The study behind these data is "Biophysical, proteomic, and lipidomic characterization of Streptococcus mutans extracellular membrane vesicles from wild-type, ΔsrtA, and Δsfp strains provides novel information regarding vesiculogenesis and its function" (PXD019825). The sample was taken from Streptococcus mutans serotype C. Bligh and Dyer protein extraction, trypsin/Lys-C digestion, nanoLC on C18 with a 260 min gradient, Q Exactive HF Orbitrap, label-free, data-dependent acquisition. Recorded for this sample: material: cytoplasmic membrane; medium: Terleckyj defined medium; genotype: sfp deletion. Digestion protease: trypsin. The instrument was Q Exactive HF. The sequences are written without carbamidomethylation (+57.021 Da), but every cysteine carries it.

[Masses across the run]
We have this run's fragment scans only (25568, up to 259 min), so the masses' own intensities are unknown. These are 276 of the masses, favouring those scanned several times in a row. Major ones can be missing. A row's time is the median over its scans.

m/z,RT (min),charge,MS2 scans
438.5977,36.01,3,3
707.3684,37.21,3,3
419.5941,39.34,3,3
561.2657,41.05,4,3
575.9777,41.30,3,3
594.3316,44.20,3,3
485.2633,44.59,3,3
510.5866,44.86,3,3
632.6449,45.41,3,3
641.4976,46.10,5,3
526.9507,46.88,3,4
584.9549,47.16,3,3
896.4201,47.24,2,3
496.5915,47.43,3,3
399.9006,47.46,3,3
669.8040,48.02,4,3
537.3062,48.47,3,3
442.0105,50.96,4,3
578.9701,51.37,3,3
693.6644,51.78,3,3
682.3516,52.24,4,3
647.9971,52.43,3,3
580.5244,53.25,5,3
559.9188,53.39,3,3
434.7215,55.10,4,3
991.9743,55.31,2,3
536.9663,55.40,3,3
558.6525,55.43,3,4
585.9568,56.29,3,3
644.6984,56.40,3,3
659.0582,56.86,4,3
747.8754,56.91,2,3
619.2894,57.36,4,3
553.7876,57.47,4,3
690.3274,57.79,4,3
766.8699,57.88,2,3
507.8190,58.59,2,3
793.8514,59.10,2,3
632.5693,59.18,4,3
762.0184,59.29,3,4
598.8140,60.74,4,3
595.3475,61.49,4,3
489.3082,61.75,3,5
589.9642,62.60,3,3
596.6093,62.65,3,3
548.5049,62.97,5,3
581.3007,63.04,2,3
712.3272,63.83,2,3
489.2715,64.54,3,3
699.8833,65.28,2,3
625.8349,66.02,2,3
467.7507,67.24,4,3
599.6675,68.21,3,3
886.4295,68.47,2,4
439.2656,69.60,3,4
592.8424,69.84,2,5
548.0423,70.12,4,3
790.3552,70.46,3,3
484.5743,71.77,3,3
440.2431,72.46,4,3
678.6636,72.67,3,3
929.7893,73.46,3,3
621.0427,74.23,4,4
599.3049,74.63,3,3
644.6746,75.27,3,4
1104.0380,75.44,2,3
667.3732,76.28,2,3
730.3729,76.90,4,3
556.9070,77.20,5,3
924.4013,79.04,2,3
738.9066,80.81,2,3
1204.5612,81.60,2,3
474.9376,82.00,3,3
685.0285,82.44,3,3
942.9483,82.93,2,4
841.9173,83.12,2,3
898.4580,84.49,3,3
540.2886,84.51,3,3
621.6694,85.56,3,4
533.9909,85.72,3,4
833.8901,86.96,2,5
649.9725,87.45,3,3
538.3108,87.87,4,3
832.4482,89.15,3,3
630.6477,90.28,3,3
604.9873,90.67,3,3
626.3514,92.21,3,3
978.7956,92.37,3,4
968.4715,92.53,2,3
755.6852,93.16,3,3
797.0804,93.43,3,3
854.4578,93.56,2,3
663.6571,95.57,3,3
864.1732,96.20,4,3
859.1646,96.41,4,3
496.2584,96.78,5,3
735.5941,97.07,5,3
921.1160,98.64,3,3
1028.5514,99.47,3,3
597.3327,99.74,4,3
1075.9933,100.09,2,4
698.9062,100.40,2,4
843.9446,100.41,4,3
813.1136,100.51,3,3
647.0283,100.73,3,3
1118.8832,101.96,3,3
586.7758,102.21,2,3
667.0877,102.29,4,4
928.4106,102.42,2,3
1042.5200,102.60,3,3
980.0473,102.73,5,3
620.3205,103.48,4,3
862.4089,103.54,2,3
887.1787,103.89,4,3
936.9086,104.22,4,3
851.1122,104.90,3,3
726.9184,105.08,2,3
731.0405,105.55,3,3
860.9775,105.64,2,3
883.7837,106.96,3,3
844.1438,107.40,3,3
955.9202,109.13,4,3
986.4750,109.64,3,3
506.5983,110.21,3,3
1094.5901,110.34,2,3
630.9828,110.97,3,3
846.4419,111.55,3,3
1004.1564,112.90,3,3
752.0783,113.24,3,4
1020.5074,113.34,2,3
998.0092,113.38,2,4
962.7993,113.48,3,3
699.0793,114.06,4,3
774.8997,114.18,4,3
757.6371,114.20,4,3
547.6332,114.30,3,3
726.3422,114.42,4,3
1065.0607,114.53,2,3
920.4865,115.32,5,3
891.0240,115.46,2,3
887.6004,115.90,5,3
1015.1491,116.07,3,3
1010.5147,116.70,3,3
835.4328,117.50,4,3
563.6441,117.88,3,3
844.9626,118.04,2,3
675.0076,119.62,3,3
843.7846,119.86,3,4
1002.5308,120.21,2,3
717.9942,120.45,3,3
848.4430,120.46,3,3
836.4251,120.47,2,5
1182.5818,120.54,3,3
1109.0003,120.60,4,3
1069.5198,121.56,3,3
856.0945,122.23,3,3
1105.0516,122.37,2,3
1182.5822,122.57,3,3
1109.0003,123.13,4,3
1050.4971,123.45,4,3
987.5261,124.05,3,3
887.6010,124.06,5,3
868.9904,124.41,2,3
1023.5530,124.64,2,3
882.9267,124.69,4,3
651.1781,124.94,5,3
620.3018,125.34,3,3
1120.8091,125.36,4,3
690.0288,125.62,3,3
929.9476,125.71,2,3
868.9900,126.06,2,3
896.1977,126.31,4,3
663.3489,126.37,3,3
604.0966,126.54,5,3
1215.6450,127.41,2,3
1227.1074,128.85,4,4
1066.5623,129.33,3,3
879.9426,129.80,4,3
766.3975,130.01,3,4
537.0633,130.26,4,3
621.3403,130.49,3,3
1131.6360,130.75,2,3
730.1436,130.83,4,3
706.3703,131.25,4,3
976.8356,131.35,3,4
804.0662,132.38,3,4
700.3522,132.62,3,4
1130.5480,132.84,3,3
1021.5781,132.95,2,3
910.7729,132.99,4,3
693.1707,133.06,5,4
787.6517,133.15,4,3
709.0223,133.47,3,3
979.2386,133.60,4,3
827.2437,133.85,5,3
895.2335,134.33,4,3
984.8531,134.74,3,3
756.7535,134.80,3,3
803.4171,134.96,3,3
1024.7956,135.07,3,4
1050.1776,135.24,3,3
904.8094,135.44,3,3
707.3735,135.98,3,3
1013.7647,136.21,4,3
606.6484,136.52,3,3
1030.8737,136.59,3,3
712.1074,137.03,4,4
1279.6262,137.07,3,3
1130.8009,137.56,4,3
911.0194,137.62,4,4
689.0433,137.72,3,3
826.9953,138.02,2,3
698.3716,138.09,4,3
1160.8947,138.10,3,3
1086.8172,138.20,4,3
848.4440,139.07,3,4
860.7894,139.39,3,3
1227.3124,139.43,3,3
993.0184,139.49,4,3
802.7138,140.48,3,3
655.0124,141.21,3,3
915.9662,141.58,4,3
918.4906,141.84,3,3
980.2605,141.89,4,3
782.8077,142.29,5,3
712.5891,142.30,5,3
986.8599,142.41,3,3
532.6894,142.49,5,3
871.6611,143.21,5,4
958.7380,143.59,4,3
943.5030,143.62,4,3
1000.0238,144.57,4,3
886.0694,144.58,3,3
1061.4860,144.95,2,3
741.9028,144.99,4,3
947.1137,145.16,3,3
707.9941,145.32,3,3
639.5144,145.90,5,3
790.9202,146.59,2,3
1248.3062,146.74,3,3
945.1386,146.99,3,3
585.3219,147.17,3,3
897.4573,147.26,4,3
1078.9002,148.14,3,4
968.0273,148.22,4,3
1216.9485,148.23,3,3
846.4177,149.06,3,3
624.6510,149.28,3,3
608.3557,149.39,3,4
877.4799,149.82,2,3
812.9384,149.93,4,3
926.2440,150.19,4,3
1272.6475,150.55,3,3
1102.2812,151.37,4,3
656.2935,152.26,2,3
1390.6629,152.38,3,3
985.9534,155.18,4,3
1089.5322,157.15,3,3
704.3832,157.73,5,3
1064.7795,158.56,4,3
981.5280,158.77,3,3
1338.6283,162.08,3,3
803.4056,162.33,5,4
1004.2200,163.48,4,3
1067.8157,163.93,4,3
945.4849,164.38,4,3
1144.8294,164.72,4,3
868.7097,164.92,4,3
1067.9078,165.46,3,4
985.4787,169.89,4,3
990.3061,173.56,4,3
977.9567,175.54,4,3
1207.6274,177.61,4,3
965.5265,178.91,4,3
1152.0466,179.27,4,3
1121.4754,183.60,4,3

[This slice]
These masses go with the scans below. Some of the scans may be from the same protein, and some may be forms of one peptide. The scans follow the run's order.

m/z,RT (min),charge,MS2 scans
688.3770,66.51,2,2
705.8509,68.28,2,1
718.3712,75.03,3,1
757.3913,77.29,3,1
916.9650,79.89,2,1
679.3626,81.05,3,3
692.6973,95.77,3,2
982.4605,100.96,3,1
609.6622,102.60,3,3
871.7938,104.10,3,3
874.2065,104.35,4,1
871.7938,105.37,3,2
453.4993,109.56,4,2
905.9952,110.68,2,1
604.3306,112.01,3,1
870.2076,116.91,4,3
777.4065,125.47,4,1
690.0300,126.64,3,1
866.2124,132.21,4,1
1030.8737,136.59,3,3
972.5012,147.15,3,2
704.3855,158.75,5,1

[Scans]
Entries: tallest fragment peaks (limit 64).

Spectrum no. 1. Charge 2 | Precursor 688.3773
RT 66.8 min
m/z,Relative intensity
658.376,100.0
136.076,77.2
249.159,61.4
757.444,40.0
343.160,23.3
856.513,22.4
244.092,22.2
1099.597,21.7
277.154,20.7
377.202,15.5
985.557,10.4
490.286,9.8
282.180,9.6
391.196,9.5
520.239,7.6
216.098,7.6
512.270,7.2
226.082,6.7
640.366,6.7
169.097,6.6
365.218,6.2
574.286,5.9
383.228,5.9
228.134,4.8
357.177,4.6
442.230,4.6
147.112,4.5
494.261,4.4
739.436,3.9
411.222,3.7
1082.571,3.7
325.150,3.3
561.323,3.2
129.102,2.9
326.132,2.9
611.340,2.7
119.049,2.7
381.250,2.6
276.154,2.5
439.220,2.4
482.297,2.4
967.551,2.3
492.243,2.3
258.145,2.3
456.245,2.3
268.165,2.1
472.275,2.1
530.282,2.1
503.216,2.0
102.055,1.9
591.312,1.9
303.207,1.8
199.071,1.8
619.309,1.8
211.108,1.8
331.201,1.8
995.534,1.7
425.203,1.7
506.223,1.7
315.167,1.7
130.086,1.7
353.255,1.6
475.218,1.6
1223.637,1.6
Top candidate: YLNEVVPALTEK
Confidence: 99%
From: Large ribosomal subunit protein uL5 (rplE, Q8DS25)
Assignments:
mz,ion
102.055,E immonium
129.102,y1-H2O
130.086,y1-NH3
136.076,Y immonium
147.112,y1
169.097,internal PA
216.098,internal NE-CO
226.082,internal NE-H2O
228.134,internal LN
244.092,internal NE
249.159,a2
258.145,y2-H2O
268.165,internal VPA
276.154,y2
277.154,b2
282.180,internal PAL
325.150,internal NEV-H2O
343.160,internal NEV
357.177,internal LNE
377.202,y3
381.250,internal VPAL
383.228,internal PALT
391.196,b3
442.230,internal NEVV
456.245,internal LNEV
472.275,y4-H2O
490.286,y4
492.243,a4
503.216,b4-NH3
512.270,internal PALTE
520.239,b4
561.323,y5
591.312,a5
619.309,b5
640.366,y6-H2O
658.376,y6
739.436,y7-H2O
757.444,y7
856.513,y8
967.551,y9-H2O
985.557,y9
1099.597,y10

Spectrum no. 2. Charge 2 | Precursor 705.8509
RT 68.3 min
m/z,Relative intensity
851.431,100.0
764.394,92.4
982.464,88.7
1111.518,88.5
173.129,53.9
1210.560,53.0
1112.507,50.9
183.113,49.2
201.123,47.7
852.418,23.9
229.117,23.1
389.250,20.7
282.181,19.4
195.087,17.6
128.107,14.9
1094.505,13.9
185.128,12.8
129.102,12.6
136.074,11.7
Top candidate: VTVEMSPYDLTR
Confidence: 99%
From: Translation initiation factor IF-1 (infA, Q8DS34)
Assignments:
mz,ion
136.074,Y immonium
173.129,a2
183.113,b2-H2O
201.123,b2
229.117,internal VE
282.181,b3-H2O
389.250,y3
764.394,y6
851.431,y7
982.464,y8
1111.518,y9
1210.560,y10

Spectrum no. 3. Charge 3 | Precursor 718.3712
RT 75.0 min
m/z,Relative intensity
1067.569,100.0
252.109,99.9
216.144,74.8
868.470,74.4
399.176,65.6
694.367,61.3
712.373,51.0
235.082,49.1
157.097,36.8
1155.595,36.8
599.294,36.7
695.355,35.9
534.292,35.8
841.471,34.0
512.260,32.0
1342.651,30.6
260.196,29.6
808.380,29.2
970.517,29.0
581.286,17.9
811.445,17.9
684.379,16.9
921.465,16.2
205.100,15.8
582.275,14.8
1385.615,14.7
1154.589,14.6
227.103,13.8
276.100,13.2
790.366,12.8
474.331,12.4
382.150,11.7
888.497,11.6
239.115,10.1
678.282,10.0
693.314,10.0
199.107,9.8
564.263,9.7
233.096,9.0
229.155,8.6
Top candidate: NHFLSLVGMSPEETHTILK
Confidence: 99%
From: Dihydroorotate dehydrogenase (pyrD, Q8DVA1)
Assignments:
mz,ion
157.097,internal VG
199.107,internal PE-CO
227.103,internal PE
229.155,y4-NH3^2
235.082,b2-NH3
239.115,internal TH
252.109,b2
260.196,y2
276.100,internal GMS
382.150,b3-NH3
399.176,b3
474.331,y4
512.260,b4
534.292,y9^2
581.286,b5-H2O
582.275,b5-NH3
599.294,b5
684.379,a6
694.367,b6-H2O
695.355,b6-NH3
712.373,b6
811.445,b7
841.471,y7
868.470,b8
970.517,y8
1067.569,y9
1154.589,y10
1342.651,y12

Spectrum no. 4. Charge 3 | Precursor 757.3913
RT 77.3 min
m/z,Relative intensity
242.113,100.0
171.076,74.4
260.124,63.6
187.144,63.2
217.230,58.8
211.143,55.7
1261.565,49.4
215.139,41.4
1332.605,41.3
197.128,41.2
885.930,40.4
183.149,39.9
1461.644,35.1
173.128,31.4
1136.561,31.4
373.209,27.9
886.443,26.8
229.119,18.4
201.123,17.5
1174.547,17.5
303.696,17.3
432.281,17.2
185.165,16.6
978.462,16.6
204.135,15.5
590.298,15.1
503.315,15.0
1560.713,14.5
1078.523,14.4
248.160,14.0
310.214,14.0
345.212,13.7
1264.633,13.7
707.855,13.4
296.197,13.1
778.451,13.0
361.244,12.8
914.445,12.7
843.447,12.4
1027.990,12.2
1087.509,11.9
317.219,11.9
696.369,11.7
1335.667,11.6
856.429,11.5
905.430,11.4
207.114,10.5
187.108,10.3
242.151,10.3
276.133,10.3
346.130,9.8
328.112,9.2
Top candidate: no reliable match
Some peaks fit a peptide that may have been co-isolated: ITVEDTFQAKDQDFQAALTK, 3+, precursor 757.05. Ions: b2 215.139, y2 248.160, y3 361.244, y4 432.281, y5 503.315, y7 778.451, y10 1136.561

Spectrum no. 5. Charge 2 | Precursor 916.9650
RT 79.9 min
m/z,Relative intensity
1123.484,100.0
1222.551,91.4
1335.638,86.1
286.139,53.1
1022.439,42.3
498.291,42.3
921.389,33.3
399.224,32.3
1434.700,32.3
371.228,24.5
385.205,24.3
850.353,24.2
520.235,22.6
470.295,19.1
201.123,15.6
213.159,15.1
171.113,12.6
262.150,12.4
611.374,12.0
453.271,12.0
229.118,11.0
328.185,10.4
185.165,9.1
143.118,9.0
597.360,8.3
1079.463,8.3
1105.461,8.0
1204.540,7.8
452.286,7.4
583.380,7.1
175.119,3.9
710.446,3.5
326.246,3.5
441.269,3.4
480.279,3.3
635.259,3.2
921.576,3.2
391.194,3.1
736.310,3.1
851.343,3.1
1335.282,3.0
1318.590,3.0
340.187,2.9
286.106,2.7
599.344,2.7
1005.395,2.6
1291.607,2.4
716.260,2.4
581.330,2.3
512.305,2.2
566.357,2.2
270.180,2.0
Top candidate: GLDIVIVTTANTDEESR
Confidence: 99%
From: Large ribosomal subunit protein uL5 (rplE, Q8DS25)
Assignments:
mz,ion
143.118,a2
171.113,b2
175.119,y1
185.165,internal IV-CO
201.123,internal VT
213.159,internal IV
229.118,internal LD
262.150,y2
286.139,b3
326.246,internal IVI
328.185,internal DIV
371.228,a4
391.194,y3
399.224,b4
441.269,internal LDIV
470.295,a5
480.279,b5-H2O
498.291,b5
520.235,y4
583.380,a6
611.374,b6
635.259,y5
710.446,b7
736.310,y6
850.353,y7
921.389,y8
1022.439,y9
1123.484,y10
1204.540,y11-H2O
1222.551,y11
1335.638,y12
1434.700,y13

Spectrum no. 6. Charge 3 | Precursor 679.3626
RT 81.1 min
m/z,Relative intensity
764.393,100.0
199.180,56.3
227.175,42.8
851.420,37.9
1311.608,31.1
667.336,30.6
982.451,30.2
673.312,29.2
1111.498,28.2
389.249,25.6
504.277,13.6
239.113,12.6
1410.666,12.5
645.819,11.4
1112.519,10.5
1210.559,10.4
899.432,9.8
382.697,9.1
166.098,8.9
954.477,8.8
Compared with scan 2, this peptide measures about 625.38 Da heavier. Shared peaks include scan 2's y3, y6, y7, y8, y9 and y10.
Top candidate: ILVGDKVTVEMSPYDLTR
Confidence: 99%
From: Translation initiation factor IF-1 (infA, Q8DS34)
Assignments:
mz,ion
199.180,a2
227.175,b2
382.697,y6^2
389.249,y3
504.277,y4
667.336,y5
764.393,y6
851.420,y7
982.451,y8
1111.498,y9
1210.559,y10
1311.608,y11
1410.666,y12

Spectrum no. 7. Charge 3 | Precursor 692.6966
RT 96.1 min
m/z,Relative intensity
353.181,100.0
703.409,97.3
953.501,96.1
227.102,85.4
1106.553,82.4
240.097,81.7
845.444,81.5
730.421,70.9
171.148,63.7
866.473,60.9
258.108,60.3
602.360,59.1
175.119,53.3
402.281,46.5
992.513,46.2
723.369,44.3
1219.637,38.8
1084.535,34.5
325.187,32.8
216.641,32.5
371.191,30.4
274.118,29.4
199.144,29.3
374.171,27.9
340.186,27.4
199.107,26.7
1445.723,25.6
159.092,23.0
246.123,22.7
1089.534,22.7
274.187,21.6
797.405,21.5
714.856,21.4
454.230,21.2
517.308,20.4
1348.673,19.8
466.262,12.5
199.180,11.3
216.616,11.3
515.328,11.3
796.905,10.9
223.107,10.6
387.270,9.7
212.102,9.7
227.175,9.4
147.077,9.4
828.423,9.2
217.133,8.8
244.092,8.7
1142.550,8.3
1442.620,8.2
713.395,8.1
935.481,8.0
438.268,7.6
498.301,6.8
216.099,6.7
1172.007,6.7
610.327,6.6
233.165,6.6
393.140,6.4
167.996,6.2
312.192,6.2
Top candidate: EQLIFPEINFDNVDKVR
Confidence: 99%
From: Large ribosomal subunit protein uL5 (rplE, Q8DS25)
Assignments:
mz,ion
175.119,y1
199.107,internal PE-CO
199.180,internal LI-CO
227.102,internal PE
227.175,internal LI
240.097,b2-H2O
258.108,b2
274.187,y2
340.186,internal PEI
353.181,b3-H2O
371.191,b3
374.171,internal FPE
402.281,y3
454.230,internal PEIN
466.262,b4-H2O
517.308,y4
610.327,y10^2
713.395,y6-NH3
714.856,y12-NH3^2
723.369,y12^2
730.421,y6
796.905,y13^2
828.423,y7-NH3
845.444,y7
953.501,b8-NH3
992.513,y8
1089.534,y9-NH3
1106.553,y9
1219.637,y10
1348.673,y11
1445.723,y12
Another precursor seems to contribute: VVSWYDNEMSYTSQLVR, 3+, precursor 693.00. Ions: b2 199.144, y3 387.270, y4 515.328, y5 602.360, y6 703.409, y7 866.473, y9 1084.535

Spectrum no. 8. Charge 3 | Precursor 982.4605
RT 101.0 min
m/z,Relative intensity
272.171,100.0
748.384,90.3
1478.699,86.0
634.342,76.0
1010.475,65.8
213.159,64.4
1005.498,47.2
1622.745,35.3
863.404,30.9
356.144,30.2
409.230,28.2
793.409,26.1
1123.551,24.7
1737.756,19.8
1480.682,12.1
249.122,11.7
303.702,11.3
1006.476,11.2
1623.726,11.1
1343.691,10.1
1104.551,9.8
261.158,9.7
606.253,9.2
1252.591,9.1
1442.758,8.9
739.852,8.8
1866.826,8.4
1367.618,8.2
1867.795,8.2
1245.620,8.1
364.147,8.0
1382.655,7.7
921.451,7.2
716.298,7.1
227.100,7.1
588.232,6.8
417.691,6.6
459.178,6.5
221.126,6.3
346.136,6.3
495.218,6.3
Top candidate: unassigned
Some peaks fit a peptide that may have been co-isolated: VIFTDGGQFLEDGSPEEIFDNPQHPR, 3+, precursor 982.13. Ions: b2 213.159, y2 272.171, y3 409.230, y5 634.342, y6 748.384, y8 1010.475, y12 1478.699, y16 1866.826

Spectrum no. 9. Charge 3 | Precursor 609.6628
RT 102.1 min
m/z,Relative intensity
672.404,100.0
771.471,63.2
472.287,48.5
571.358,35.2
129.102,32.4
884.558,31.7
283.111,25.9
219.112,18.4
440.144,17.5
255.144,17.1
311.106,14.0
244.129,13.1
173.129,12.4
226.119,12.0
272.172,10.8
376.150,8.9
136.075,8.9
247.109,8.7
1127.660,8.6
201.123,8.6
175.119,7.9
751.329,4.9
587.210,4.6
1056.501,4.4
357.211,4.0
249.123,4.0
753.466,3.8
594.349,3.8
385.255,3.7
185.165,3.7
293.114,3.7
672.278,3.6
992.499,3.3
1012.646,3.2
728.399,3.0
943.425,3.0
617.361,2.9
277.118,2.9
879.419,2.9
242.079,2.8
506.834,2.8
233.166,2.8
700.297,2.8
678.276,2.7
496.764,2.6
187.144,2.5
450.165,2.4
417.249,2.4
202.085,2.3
Top candidate: M[Oxidation]YEFLDKLVTVSLPR
Confidence: 99%
From: Large ribosomal subunit protein uL5 (rplE, Q8DS25)
Assignments:
mz,ion
136.075,Y immonium
173.129,internal VT-CO
175.119,y1
201.123,internal VT
244.129,internal DK
247.109,b2-CH4SO
249.123,internal EF-CO
255.144,y2-NH3
272.172,y2
277.118,internal EF
283.111,a2
293.114,internal YE
311.106,b2
357.211,internal LDK
376.150,b3-CH4SO
385.255,y3
440.144,b3
472.287,y4
506.834,y9^2
571.358,y5
587.210,b4
672.404,y6
700.297,b5
751.329,b6-CH4SO
753.466,y7-H2O
771.471,y7
879.419,b7-CH4SO
884.558,y8
943.425,b7
1012.646,y9
1056.501,b8
1127.660,y10

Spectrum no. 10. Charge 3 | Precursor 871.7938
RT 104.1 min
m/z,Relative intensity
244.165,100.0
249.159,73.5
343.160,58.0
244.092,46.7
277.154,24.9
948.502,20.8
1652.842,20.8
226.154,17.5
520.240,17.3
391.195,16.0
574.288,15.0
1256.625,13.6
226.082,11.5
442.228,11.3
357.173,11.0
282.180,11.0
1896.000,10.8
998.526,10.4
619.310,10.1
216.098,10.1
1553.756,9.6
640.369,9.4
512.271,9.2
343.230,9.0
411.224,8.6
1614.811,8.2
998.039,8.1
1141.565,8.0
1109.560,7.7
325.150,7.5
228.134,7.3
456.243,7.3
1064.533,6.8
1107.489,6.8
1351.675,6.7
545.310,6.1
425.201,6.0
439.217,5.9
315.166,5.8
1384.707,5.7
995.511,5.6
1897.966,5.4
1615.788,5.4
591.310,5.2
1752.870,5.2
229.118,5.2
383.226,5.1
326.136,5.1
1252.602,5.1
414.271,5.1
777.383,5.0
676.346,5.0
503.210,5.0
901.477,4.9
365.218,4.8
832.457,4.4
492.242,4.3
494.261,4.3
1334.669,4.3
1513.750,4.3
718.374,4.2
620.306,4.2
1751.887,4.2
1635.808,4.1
Compared with scan 1, the neutral mass is about 1237.62 Da heavier. Recurring here: scan 1's b2, b3, b4 and b5. Shifted by that mass: scan 1's y1 to 1384.707 (y12 here), y2 to 1513.750 (y13 here), y3 to 1614.811 (y14 here), y6 to 1896.000 (y17 here).
Top candidate: YLNEVVPALTEKFNYTSVMAVPK
Confidence: 99%
From: Large ribosomal subunit protein uL5 (rplE, Q8DS25)
Assignments:
mz,ion
216.098,internal NE-CO
226.082,internal NE-H2O
226.154,y2-H2O
228.134,internal LN
229.118,internal EV
244.092,internal NE
244.165,y2
249.159,a2
277.154,b2
282.180,internal PAL
325.150,internal NEV-H2O
343.160,internal NEV
343.230,y3
357.173,internal LNE
383.226,internal PALT
391.195,b3
414.271,y4
442.228,internal NEVV
456.243,internal LNEV
492.242,a4
503.210,b4-NH3
512.271,internal PALTE
520.240,b4
545.310,y5
591.310,a5
619.310,b5
620.306,y11-NH3^2
718.374,b6
832.457,y8
948.502,y17^2
995.511,y9
998.039,y18^2
1109.560,y10
1256.625,y11
1384.707,y12
1513.750,y13
1614.811,y14
1896.000,y17

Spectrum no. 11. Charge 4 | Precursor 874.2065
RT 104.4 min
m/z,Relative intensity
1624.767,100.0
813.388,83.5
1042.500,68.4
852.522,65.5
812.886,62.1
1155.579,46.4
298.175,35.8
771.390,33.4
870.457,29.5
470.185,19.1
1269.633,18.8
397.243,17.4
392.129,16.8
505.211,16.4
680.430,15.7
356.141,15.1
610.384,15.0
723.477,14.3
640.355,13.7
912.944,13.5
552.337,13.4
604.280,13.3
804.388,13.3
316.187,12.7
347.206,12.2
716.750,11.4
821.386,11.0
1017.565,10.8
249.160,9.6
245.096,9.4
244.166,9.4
Top candidate: TAKPVILEPM[Oxidation]M[Oxidation]LVTITVPEENLGDVMGHVTAR
Confidence: 90%
From: Elongation factor G (fusA, Q8DVV4)
Assignments:
mz,ion
245.096,internal PM[Oxidation]
249.160,b5^2
298.175,internal TVP
316.187,internal TIT
347.206,y3
356.141,internal PEE
392.129,internal PM[Oxidation]M[Oxidation]
470.185,internal PEEN
505.211,internal PM[Oxidation]M[Oxidation]L
552.337,internal PVILE
604.280,internal PM[Oxidation]M[Oxidation]LV
610.384,b6
640.355,y6
723.477,b7
771.390,y7
804.388,y15-NH3^2
812.886,y15^2
813.388,y15^2+i
852.522,b8
870.457,y8
912.944,y17^2
1042.500,y10
1155.579,y11
1269.633,y12
1624.767,y15

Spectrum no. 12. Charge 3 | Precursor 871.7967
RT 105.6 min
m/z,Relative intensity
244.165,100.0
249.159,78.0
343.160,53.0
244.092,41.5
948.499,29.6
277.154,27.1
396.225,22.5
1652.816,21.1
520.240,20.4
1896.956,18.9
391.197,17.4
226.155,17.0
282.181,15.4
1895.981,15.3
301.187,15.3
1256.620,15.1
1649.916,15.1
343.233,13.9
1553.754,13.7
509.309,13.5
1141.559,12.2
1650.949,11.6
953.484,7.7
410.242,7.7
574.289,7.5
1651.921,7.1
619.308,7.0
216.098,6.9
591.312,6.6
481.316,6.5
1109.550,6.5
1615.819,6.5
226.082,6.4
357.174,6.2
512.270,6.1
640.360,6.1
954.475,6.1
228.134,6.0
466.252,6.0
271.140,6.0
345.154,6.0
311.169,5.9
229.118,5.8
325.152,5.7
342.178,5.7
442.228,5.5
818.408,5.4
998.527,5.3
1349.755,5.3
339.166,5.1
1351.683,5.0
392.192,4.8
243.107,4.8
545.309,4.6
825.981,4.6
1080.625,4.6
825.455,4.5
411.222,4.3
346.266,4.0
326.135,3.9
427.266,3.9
Same precursor as scan 10, but 2 min later. Recurring here: that scan's b4, b5, y2, y3, y5, y11, y17 and y17^2.
Top candidate: YLNEVVPALTEKFNYTSVMAVPK
Confidence: 90%
From: Large ribosomal subunit protein uL5 (rplE, Q8DS25)
Assignments:
mz,ion
216.098,internal NE-CO
226.082,internal NE-H2O
226.155,y2-H2O
228.134,internal LN
229.118,internal EV
244.092,internal NE
244.165,y2
249.159,a2
277.154,b2
282.181,internal PAL
325.152,internal NEV-H2O
339.166,internal LNE-H2O
343.160,internal NEV
343.233,y3
357.174,internal LNE
391.197,b3
442.228,internal NEVV
512.270,internal PALTE
520.240,b4
545.309,y5
591.312,a5
619.308,b5
640.360,internal PALTEK
948.499,y17^2
1256.620,y11
1895.981,y17

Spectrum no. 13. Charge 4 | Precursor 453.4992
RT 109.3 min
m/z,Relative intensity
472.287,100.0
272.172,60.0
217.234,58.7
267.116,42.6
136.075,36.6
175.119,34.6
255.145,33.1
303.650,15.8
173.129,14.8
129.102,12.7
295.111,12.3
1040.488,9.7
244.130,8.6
Against scan 9, the neutral mass is about 16.00 Da lighter. Shared peaks include scan 9's y1, y2 and y4. Shifted by that mass: scan 9's b2 to 295.111.
Top candidate: MYEFLDKLVTVSLPR
Confidence: 90%
From: Large ribosomal subunit protein uL5 (rplE, Q8DS25)
Assignments:
mz,ion
136.075,Y immonium
175.119,y1
244.130,internal DK
255.145,y2-NH3
267.116,a2
272.172,y2
295.111,b2
472.287,y4

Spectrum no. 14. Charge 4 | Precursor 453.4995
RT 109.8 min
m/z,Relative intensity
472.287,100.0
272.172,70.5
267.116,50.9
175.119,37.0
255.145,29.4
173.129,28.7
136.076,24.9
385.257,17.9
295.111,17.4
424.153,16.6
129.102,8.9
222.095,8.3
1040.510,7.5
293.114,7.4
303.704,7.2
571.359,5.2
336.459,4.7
The same precursor as scan 13. Recurring here: that scan's b2, y1, y2 and y4.
Top candidate: MYEFLDKLVTVSLPR
Confidence: 99%
From: Large ribosomal subunit protein uL5 (rplE, Q8DS25)
Assignments:
mz,ion
136.076,Y immonium
175.119,y1
255.145,y2-NH3
267.116,a2
272.172,y2
293.114,internal YE
295.111,b2
385.257,y3
424.153,b3
472.287,y4
571.359,y5
1040.510,b8

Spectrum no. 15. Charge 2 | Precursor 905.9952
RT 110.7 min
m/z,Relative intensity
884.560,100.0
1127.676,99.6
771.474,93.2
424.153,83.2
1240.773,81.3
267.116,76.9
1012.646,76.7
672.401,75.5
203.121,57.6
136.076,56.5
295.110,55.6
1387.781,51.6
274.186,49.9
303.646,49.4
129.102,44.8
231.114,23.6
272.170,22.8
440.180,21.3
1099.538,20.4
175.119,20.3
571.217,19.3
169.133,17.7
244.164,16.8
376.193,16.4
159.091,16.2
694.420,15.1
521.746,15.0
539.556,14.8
Same neutral mass as scan 14, in a different charge state. Recurring here: scan 14's b2, b3, y1 and y2.
Top candidate: MYEFLDKLVTVSLPR
Confidence: 99%
From: Large ribosomal subunit protein uL5 (rplE, Q8DS25)
Assignments:
mz,ion
136.076,Y immonium
175.119,y1
267.116,a2
272.170,y2
295.110,b2
424.153,b3
440.180,internal YEF
571.217,b4
672.401,y6
694.420,y12^2
771.474,y7
884.560,y8
1012.646,y9
1127.676,y10
1240.773,y11

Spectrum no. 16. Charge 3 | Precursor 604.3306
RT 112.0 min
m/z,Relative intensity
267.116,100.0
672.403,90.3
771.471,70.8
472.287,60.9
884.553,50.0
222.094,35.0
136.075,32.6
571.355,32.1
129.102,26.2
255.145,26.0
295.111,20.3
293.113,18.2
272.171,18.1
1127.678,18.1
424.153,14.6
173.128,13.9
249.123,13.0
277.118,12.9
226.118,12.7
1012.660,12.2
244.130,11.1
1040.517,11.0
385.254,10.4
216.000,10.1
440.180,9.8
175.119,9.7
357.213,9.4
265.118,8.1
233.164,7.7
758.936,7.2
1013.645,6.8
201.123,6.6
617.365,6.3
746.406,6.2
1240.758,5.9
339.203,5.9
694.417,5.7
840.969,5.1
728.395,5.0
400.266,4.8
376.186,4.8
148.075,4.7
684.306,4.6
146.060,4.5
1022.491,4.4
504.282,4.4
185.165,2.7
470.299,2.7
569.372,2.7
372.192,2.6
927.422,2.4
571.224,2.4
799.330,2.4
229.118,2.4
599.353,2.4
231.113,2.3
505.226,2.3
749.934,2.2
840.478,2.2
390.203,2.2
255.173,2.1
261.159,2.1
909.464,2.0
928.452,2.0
Same neutral mass as scan 14, at another charge, but 2 min later. Recurring here: scan 14's b2, b3, b8, y1, y2, y3, y4 and y5.
Top candidate: MYEFLDKLVTVSLPR
Confidence: 99%
From: Large ribosomal subunit protein uL5 (rplE, Q8DS25)
Assignments:
mz,ion
136.075,Y immonium
173.128,internal VT-CO
175.119,y1
201.123,internal VT
229.118,internal LD
233.164,internal FL-CO
244.130,internal DK
249.123,internal EF-CO
255.145,y2-NH3
261.159,internal FL
265.118,internal YE-CO
267.116,a2
272.171,y2
277.118,internal EF
293.113,internal YE
295.111,b2
357.213,internal LDK
372.192,internal EFL-H2O
376.186,internal FLD
385.254,y3
390.203,internal EFL
424.153,b3
440.180,internal YEF
470.299,internal LDKL
472.287,y4
504.282,internal FLDK
505.226,internal EFLD
571.224,b4
571.355,y5
672.403,y6
684.306,b5
694.417,y12^2
749.934,y13-H2O^2
758.936,y13^2
771.471,y7
799.330,b6
840.478,y14^2
884.553,y8
927.422,b7
1012.660,y9
1022.491,b8-H2O
1040.517,b8
1127.678,y10
1240.758,y11

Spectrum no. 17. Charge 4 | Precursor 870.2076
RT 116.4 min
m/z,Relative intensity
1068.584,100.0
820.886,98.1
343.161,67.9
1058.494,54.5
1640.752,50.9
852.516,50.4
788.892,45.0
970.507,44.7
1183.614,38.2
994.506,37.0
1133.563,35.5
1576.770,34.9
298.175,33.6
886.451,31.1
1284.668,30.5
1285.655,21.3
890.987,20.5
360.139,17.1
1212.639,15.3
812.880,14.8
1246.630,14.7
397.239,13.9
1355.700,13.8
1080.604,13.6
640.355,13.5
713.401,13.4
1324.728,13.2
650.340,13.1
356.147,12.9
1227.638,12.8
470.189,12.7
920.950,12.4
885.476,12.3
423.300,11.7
Top candidate: TAKPVILEPMMLVTITVPEENLGDVM[Oxidation]GHVTAR
Confidence: 90%
From: Elongation factor G (fusA, Q8DVV4)
Assignments:
mz,ion
298.175,internal TVP
360.139,internal PMM
470.189,internal PEEN
640.355,y6
788.892,y15-CH4SO^2
820.886,y15^2
852.516,b8
886.451,y8
920.950,y17^2
994.506,y27^3
1058.494,y10
1080.604,b10
1324.728,b12
1576.770,y15-CH4SO
1640.752,y15

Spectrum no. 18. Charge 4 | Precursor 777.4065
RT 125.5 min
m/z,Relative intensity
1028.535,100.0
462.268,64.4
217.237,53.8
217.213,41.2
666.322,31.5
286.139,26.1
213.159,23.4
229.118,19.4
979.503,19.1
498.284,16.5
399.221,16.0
Compared with scan 5, the neutral mass is about 1273.68 Da heavier. Shared peaks include that scan's b3, b4 and b5.
Top candidate: GLDIVIVTTANTDEESRELLTGLGM[Oxidation]PFAK
Confidence: 60%
From: Large ribosomal subunit protein uL5 (rplE, Q8DS25), if the peptide is right
Assignments:
mz,ion
213.159,internal IV
229.118,internal LD
286.139,b3
399.221,b4
462.268,y4
498.284,b5
666.322,y6
979.503,y27^3

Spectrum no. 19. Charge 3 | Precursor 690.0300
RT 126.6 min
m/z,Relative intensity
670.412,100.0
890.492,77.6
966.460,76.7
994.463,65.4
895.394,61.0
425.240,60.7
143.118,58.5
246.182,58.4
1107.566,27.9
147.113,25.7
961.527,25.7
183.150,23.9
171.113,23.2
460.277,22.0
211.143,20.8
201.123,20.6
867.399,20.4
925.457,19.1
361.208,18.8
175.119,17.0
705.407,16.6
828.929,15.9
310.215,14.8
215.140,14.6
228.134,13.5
Top candidate: GLIESMANGVLAGYPIVDVK with a sodium ion in place of a proton (+21.982 Da); the site is not settled
Confidence: 90%
From: Elongation factor G (fusA, Q8DVV4)
Assignments:
mz,ion
143.118,a2
147.113,y1
171.113,b2
183.150,internal PI-CO
211.143,internal PI
246.182,y2
310.215,internal PIV
361.208,y3
425.240,internal PIVD
460.277,y4
670.412,y6
867.399,a9
890.492,y8
895.394,b9
961.527,y9
994.463,b10

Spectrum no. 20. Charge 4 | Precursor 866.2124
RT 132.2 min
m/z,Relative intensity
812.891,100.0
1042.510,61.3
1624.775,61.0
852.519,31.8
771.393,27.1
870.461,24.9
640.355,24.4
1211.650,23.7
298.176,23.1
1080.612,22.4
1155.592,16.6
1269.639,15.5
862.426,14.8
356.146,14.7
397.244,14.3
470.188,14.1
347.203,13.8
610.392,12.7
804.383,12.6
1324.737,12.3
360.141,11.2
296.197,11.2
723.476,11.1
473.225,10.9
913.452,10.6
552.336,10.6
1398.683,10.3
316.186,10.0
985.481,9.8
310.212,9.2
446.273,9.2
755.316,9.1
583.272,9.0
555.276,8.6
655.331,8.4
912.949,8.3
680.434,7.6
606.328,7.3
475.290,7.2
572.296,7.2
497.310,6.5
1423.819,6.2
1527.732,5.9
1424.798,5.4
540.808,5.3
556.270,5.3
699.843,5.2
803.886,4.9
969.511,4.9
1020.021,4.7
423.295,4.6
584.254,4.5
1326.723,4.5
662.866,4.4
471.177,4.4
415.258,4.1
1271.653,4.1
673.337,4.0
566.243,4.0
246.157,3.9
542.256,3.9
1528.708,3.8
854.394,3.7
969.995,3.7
Against scan 17, the neutral mass is about 15.98 Da lighter. Shared peaks include that scan's b8, b10, b12 and y6. Shifted by that mass, divided by the ion's charge: that scan's y8 to 870.461, y10 to 1042.510, y15 to 1624.775, y15^2 to 812.891, y17^2 to 912.949.
Top candidate: TAKPVILEPMMLVTITVPEENLGDVMGHVTAR
Confidence: 99%
From: Elongation factor G (fusA, Q8DVV4)
Assignments:
mz,ion
246.157,y2
298.176,internal TVP
310.212,internal PVI
316.186,internal TIT
347.203,y3
356.146,internal PEE
360.141,internal PMM
415.258,internal VTIT
423.295,internal PVIL
446.273,y4
470.188,internal PEEN
473.225,internal PMML
475.290,b9^2
497.310,b5
540.808,b10^2
552.336,internal PVILE
572.296,internal PMMLV
583.272,internal PEENL
606.328,b11^2
610.392,b6
640.355,y6
662.866,b12^2
673.337,internal PMMLVT
699.843,y13^2
723.476,b7
771.393,y7
803.886,y15-H2O^2
804.383,y15-NH3^2
812.891,y15^2
852.519,b8
862.426,y16^2
870.461,y8
912.949,y17^2
913.452,y17^2+i
985.481,y9
1020.021,y19^2
1042.510,y10
1080.612,b10
1155.592,y11
1211.650,b11
1269.639,y12
1324.737,b12
1398.683,y13
1423.819,b13
1527.732,y14
1624.775,y15

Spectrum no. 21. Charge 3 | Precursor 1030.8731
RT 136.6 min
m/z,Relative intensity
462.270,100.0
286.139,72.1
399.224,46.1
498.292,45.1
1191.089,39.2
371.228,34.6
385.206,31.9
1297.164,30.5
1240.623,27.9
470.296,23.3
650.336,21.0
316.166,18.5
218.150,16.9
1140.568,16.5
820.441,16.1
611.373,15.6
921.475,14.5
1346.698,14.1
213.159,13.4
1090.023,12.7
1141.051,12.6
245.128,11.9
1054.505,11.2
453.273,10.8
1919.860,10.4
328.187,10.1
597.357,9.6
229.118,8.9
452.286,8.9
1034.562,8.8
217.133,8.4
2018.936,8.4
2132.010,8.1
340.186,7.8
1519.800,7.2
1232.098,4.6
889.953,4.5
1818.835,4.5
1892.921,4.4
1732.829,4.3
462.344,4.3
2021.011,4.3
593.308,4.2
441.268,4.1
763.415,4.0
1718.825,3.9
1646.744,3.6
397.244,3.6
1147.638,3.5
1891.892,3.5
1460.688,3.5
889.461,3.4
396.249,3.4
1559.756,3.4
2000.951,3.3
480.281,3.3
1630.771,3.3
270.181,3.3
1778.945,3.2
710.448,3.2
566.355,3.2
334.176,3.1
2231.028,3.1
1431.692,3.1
Relative to scan 5, the neutral mass is about 1257.68 Da heavier. Recurring here: that scan's b3, b4, b5, b6 and b7. Moved by the same mass: that scan's y2 to 1519.800 (y14 here), y5 to 1892.921 (y17 here).
Top candidate: GLDIVIVTTANTDEESRELLTGLGMPFAK
Confidence: 99%
From: Large ribosomal subunit protein uL5 (rplE, Q8DS25)
Assignments:
mz,ion
213.159,internal IV
217.133,internal PF-CO
218.150,y2
229.118,internal LD
245.128,internal PF
286.139,b3
316.166,internal PFA
328.187,internal DIV
371.228,a4
399.224,b4
441.268,internal LDIV
462.270,y4
470.296,a5
480.281,b5-H2O
498.292,b5
593.308,y5
611.373,b6
650.336,y6
710.448,b7
763.415,y7
820.441,y8
889.461,y16^2
921.475,y9
1034.562,y10
1054.505,y19^2
1090.023,y20^2
1140.568,y21^2
1147.638,y11
1191.089,y22^2
1232.098,y23-NH3^2
1240.623,y23^2
1297.164,y24^2
1346.698,y25^2
1519.800,y14
1892.921,y17

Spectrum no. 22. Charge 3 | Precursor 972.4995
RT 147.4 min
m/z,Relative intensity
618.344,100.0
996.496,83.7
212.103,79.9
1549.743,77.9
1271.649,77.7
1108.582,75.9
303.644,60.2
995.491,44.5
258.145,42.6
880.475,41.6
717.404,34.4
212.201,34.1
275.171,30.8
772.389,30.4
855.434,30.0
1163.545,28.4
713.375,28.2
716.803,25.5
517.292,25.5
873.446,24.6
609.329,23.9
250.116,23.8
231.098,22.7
Top candidate: LGSINSMGLPNLGINYYLDYVTELQK
Confidence: 90%
From: Dihydroorotate dehydrogenase (pyrD, Q8DVA1)
Assignments:
mz,ion
212.103,internal PN
231.098,internal TE
258.145,b3
275.171,y2
517.292,y4
609.329,internal PNLGIN
618.344,y5
717.404,y6
855.434,b9-H2O
873.446,b9
880.475,y7
995.491,y8
1108.582,y9
1271.649,y10

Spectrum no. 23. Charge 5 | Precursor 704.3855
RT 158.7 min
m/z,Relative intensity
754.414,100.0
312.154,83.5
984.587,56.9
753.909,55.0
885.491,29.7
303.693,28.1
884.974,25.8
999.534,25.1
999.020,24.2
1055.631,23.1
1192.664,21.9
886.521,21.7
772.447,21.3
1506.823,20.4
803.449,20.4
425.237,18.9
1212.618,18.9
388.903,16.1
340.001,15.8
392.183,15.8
Top candidate: unassigned

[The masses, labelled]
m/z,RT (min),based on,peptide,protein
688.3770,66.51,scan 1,YLNEVVPALTEK,rplE
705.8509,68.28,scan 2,VTVEMSPYDLTR,infA
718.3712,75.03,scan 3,NHFLSLVGMSPEETHTILK,pyrD
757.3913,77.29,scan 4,not assigned,-
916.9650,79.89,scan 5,GLDIVIVTTANTDEESR,rplE
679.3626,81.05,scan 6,ILVGDKVTVEMSPYDLTR,infA
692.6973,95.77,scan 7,EQLIFPEINFDNVDKVR,rplE
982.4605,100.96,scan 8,not assigned,-
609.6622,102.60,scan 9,M[Oxidation]YEFLDKLVTVSLPR,rplE
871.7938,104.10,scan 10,YLNEVVPALTEKFNYTSVMAVPK,rplE
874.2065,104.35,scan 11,TAKPVILEPM[Oxidation]M[Oxidation]LVTITVPEENLGDVMGHVTAR,fusA
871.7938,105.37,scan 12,YLNEVVPALTEKFNYTSVMAVPK,rplE
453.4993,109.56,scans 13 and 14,MYEFLDKLVTVSLPR,rplE
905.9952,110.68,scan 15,MYEFLDKLVTVSLPR,rplE
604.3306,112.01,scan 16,MYEFLDKLVTVSLPR,rplE
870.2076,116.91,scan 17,TAKPVILEPMMLVTITVPEENLGDVM[Oxidation]GHVTAR,fusA
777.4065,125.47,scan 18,GLDIVIVTTANTDEESRELLTGLGM[Oxidation]PFAK (uncertain),"rplE, if the peptide is right"
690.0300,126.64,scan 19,"GLIESMANGVLAGYPIVDVK and a sodium ion in place of a proton (+21.982 Da), position not fixed by the fragments",fusA
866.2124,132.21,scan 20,TAKPVILEPMMLVTITVPEENLGDVMGHVTAR,fusA
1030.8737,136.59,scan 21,GLDIVIVTTANTDEESRELLTGLGMPFAK,rplE
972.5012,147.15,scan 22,LGSINSMGLPNLGINYYLDYVTELQK,pyrD
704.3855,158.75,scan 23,not assigned,-

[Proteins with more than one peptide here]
- Scans 1, 5, 7, 9, 10, 12, 13, 14, 15, 16 and 21: 6 peptides of Large ribosomal subunit protein uL5 (rplE, Q8DS25). These scans cover residues 9-31, 97-111 and 135-180 of its 180 residues. Scan 18 may belong here too.
- Scans 2 and 6: 2 peptides of Translation initiation factor IF-1 (infA, Q8DS34). These scans cover residues 47-64 of its 72 residues.
- Scans 3 and 22: 2 peptides of Dihydroorotate dehydrogenase (pyrD, Q8DVA1). These scans cover residues 65-90 and 96-114 of its 311 residues.
- Scans 11, 17, 19 and 20: 2 peptides of Elongation factor G (fusA, Q8DVV4). These scans cover residues 543-562 and 594-625 of its 693 residues.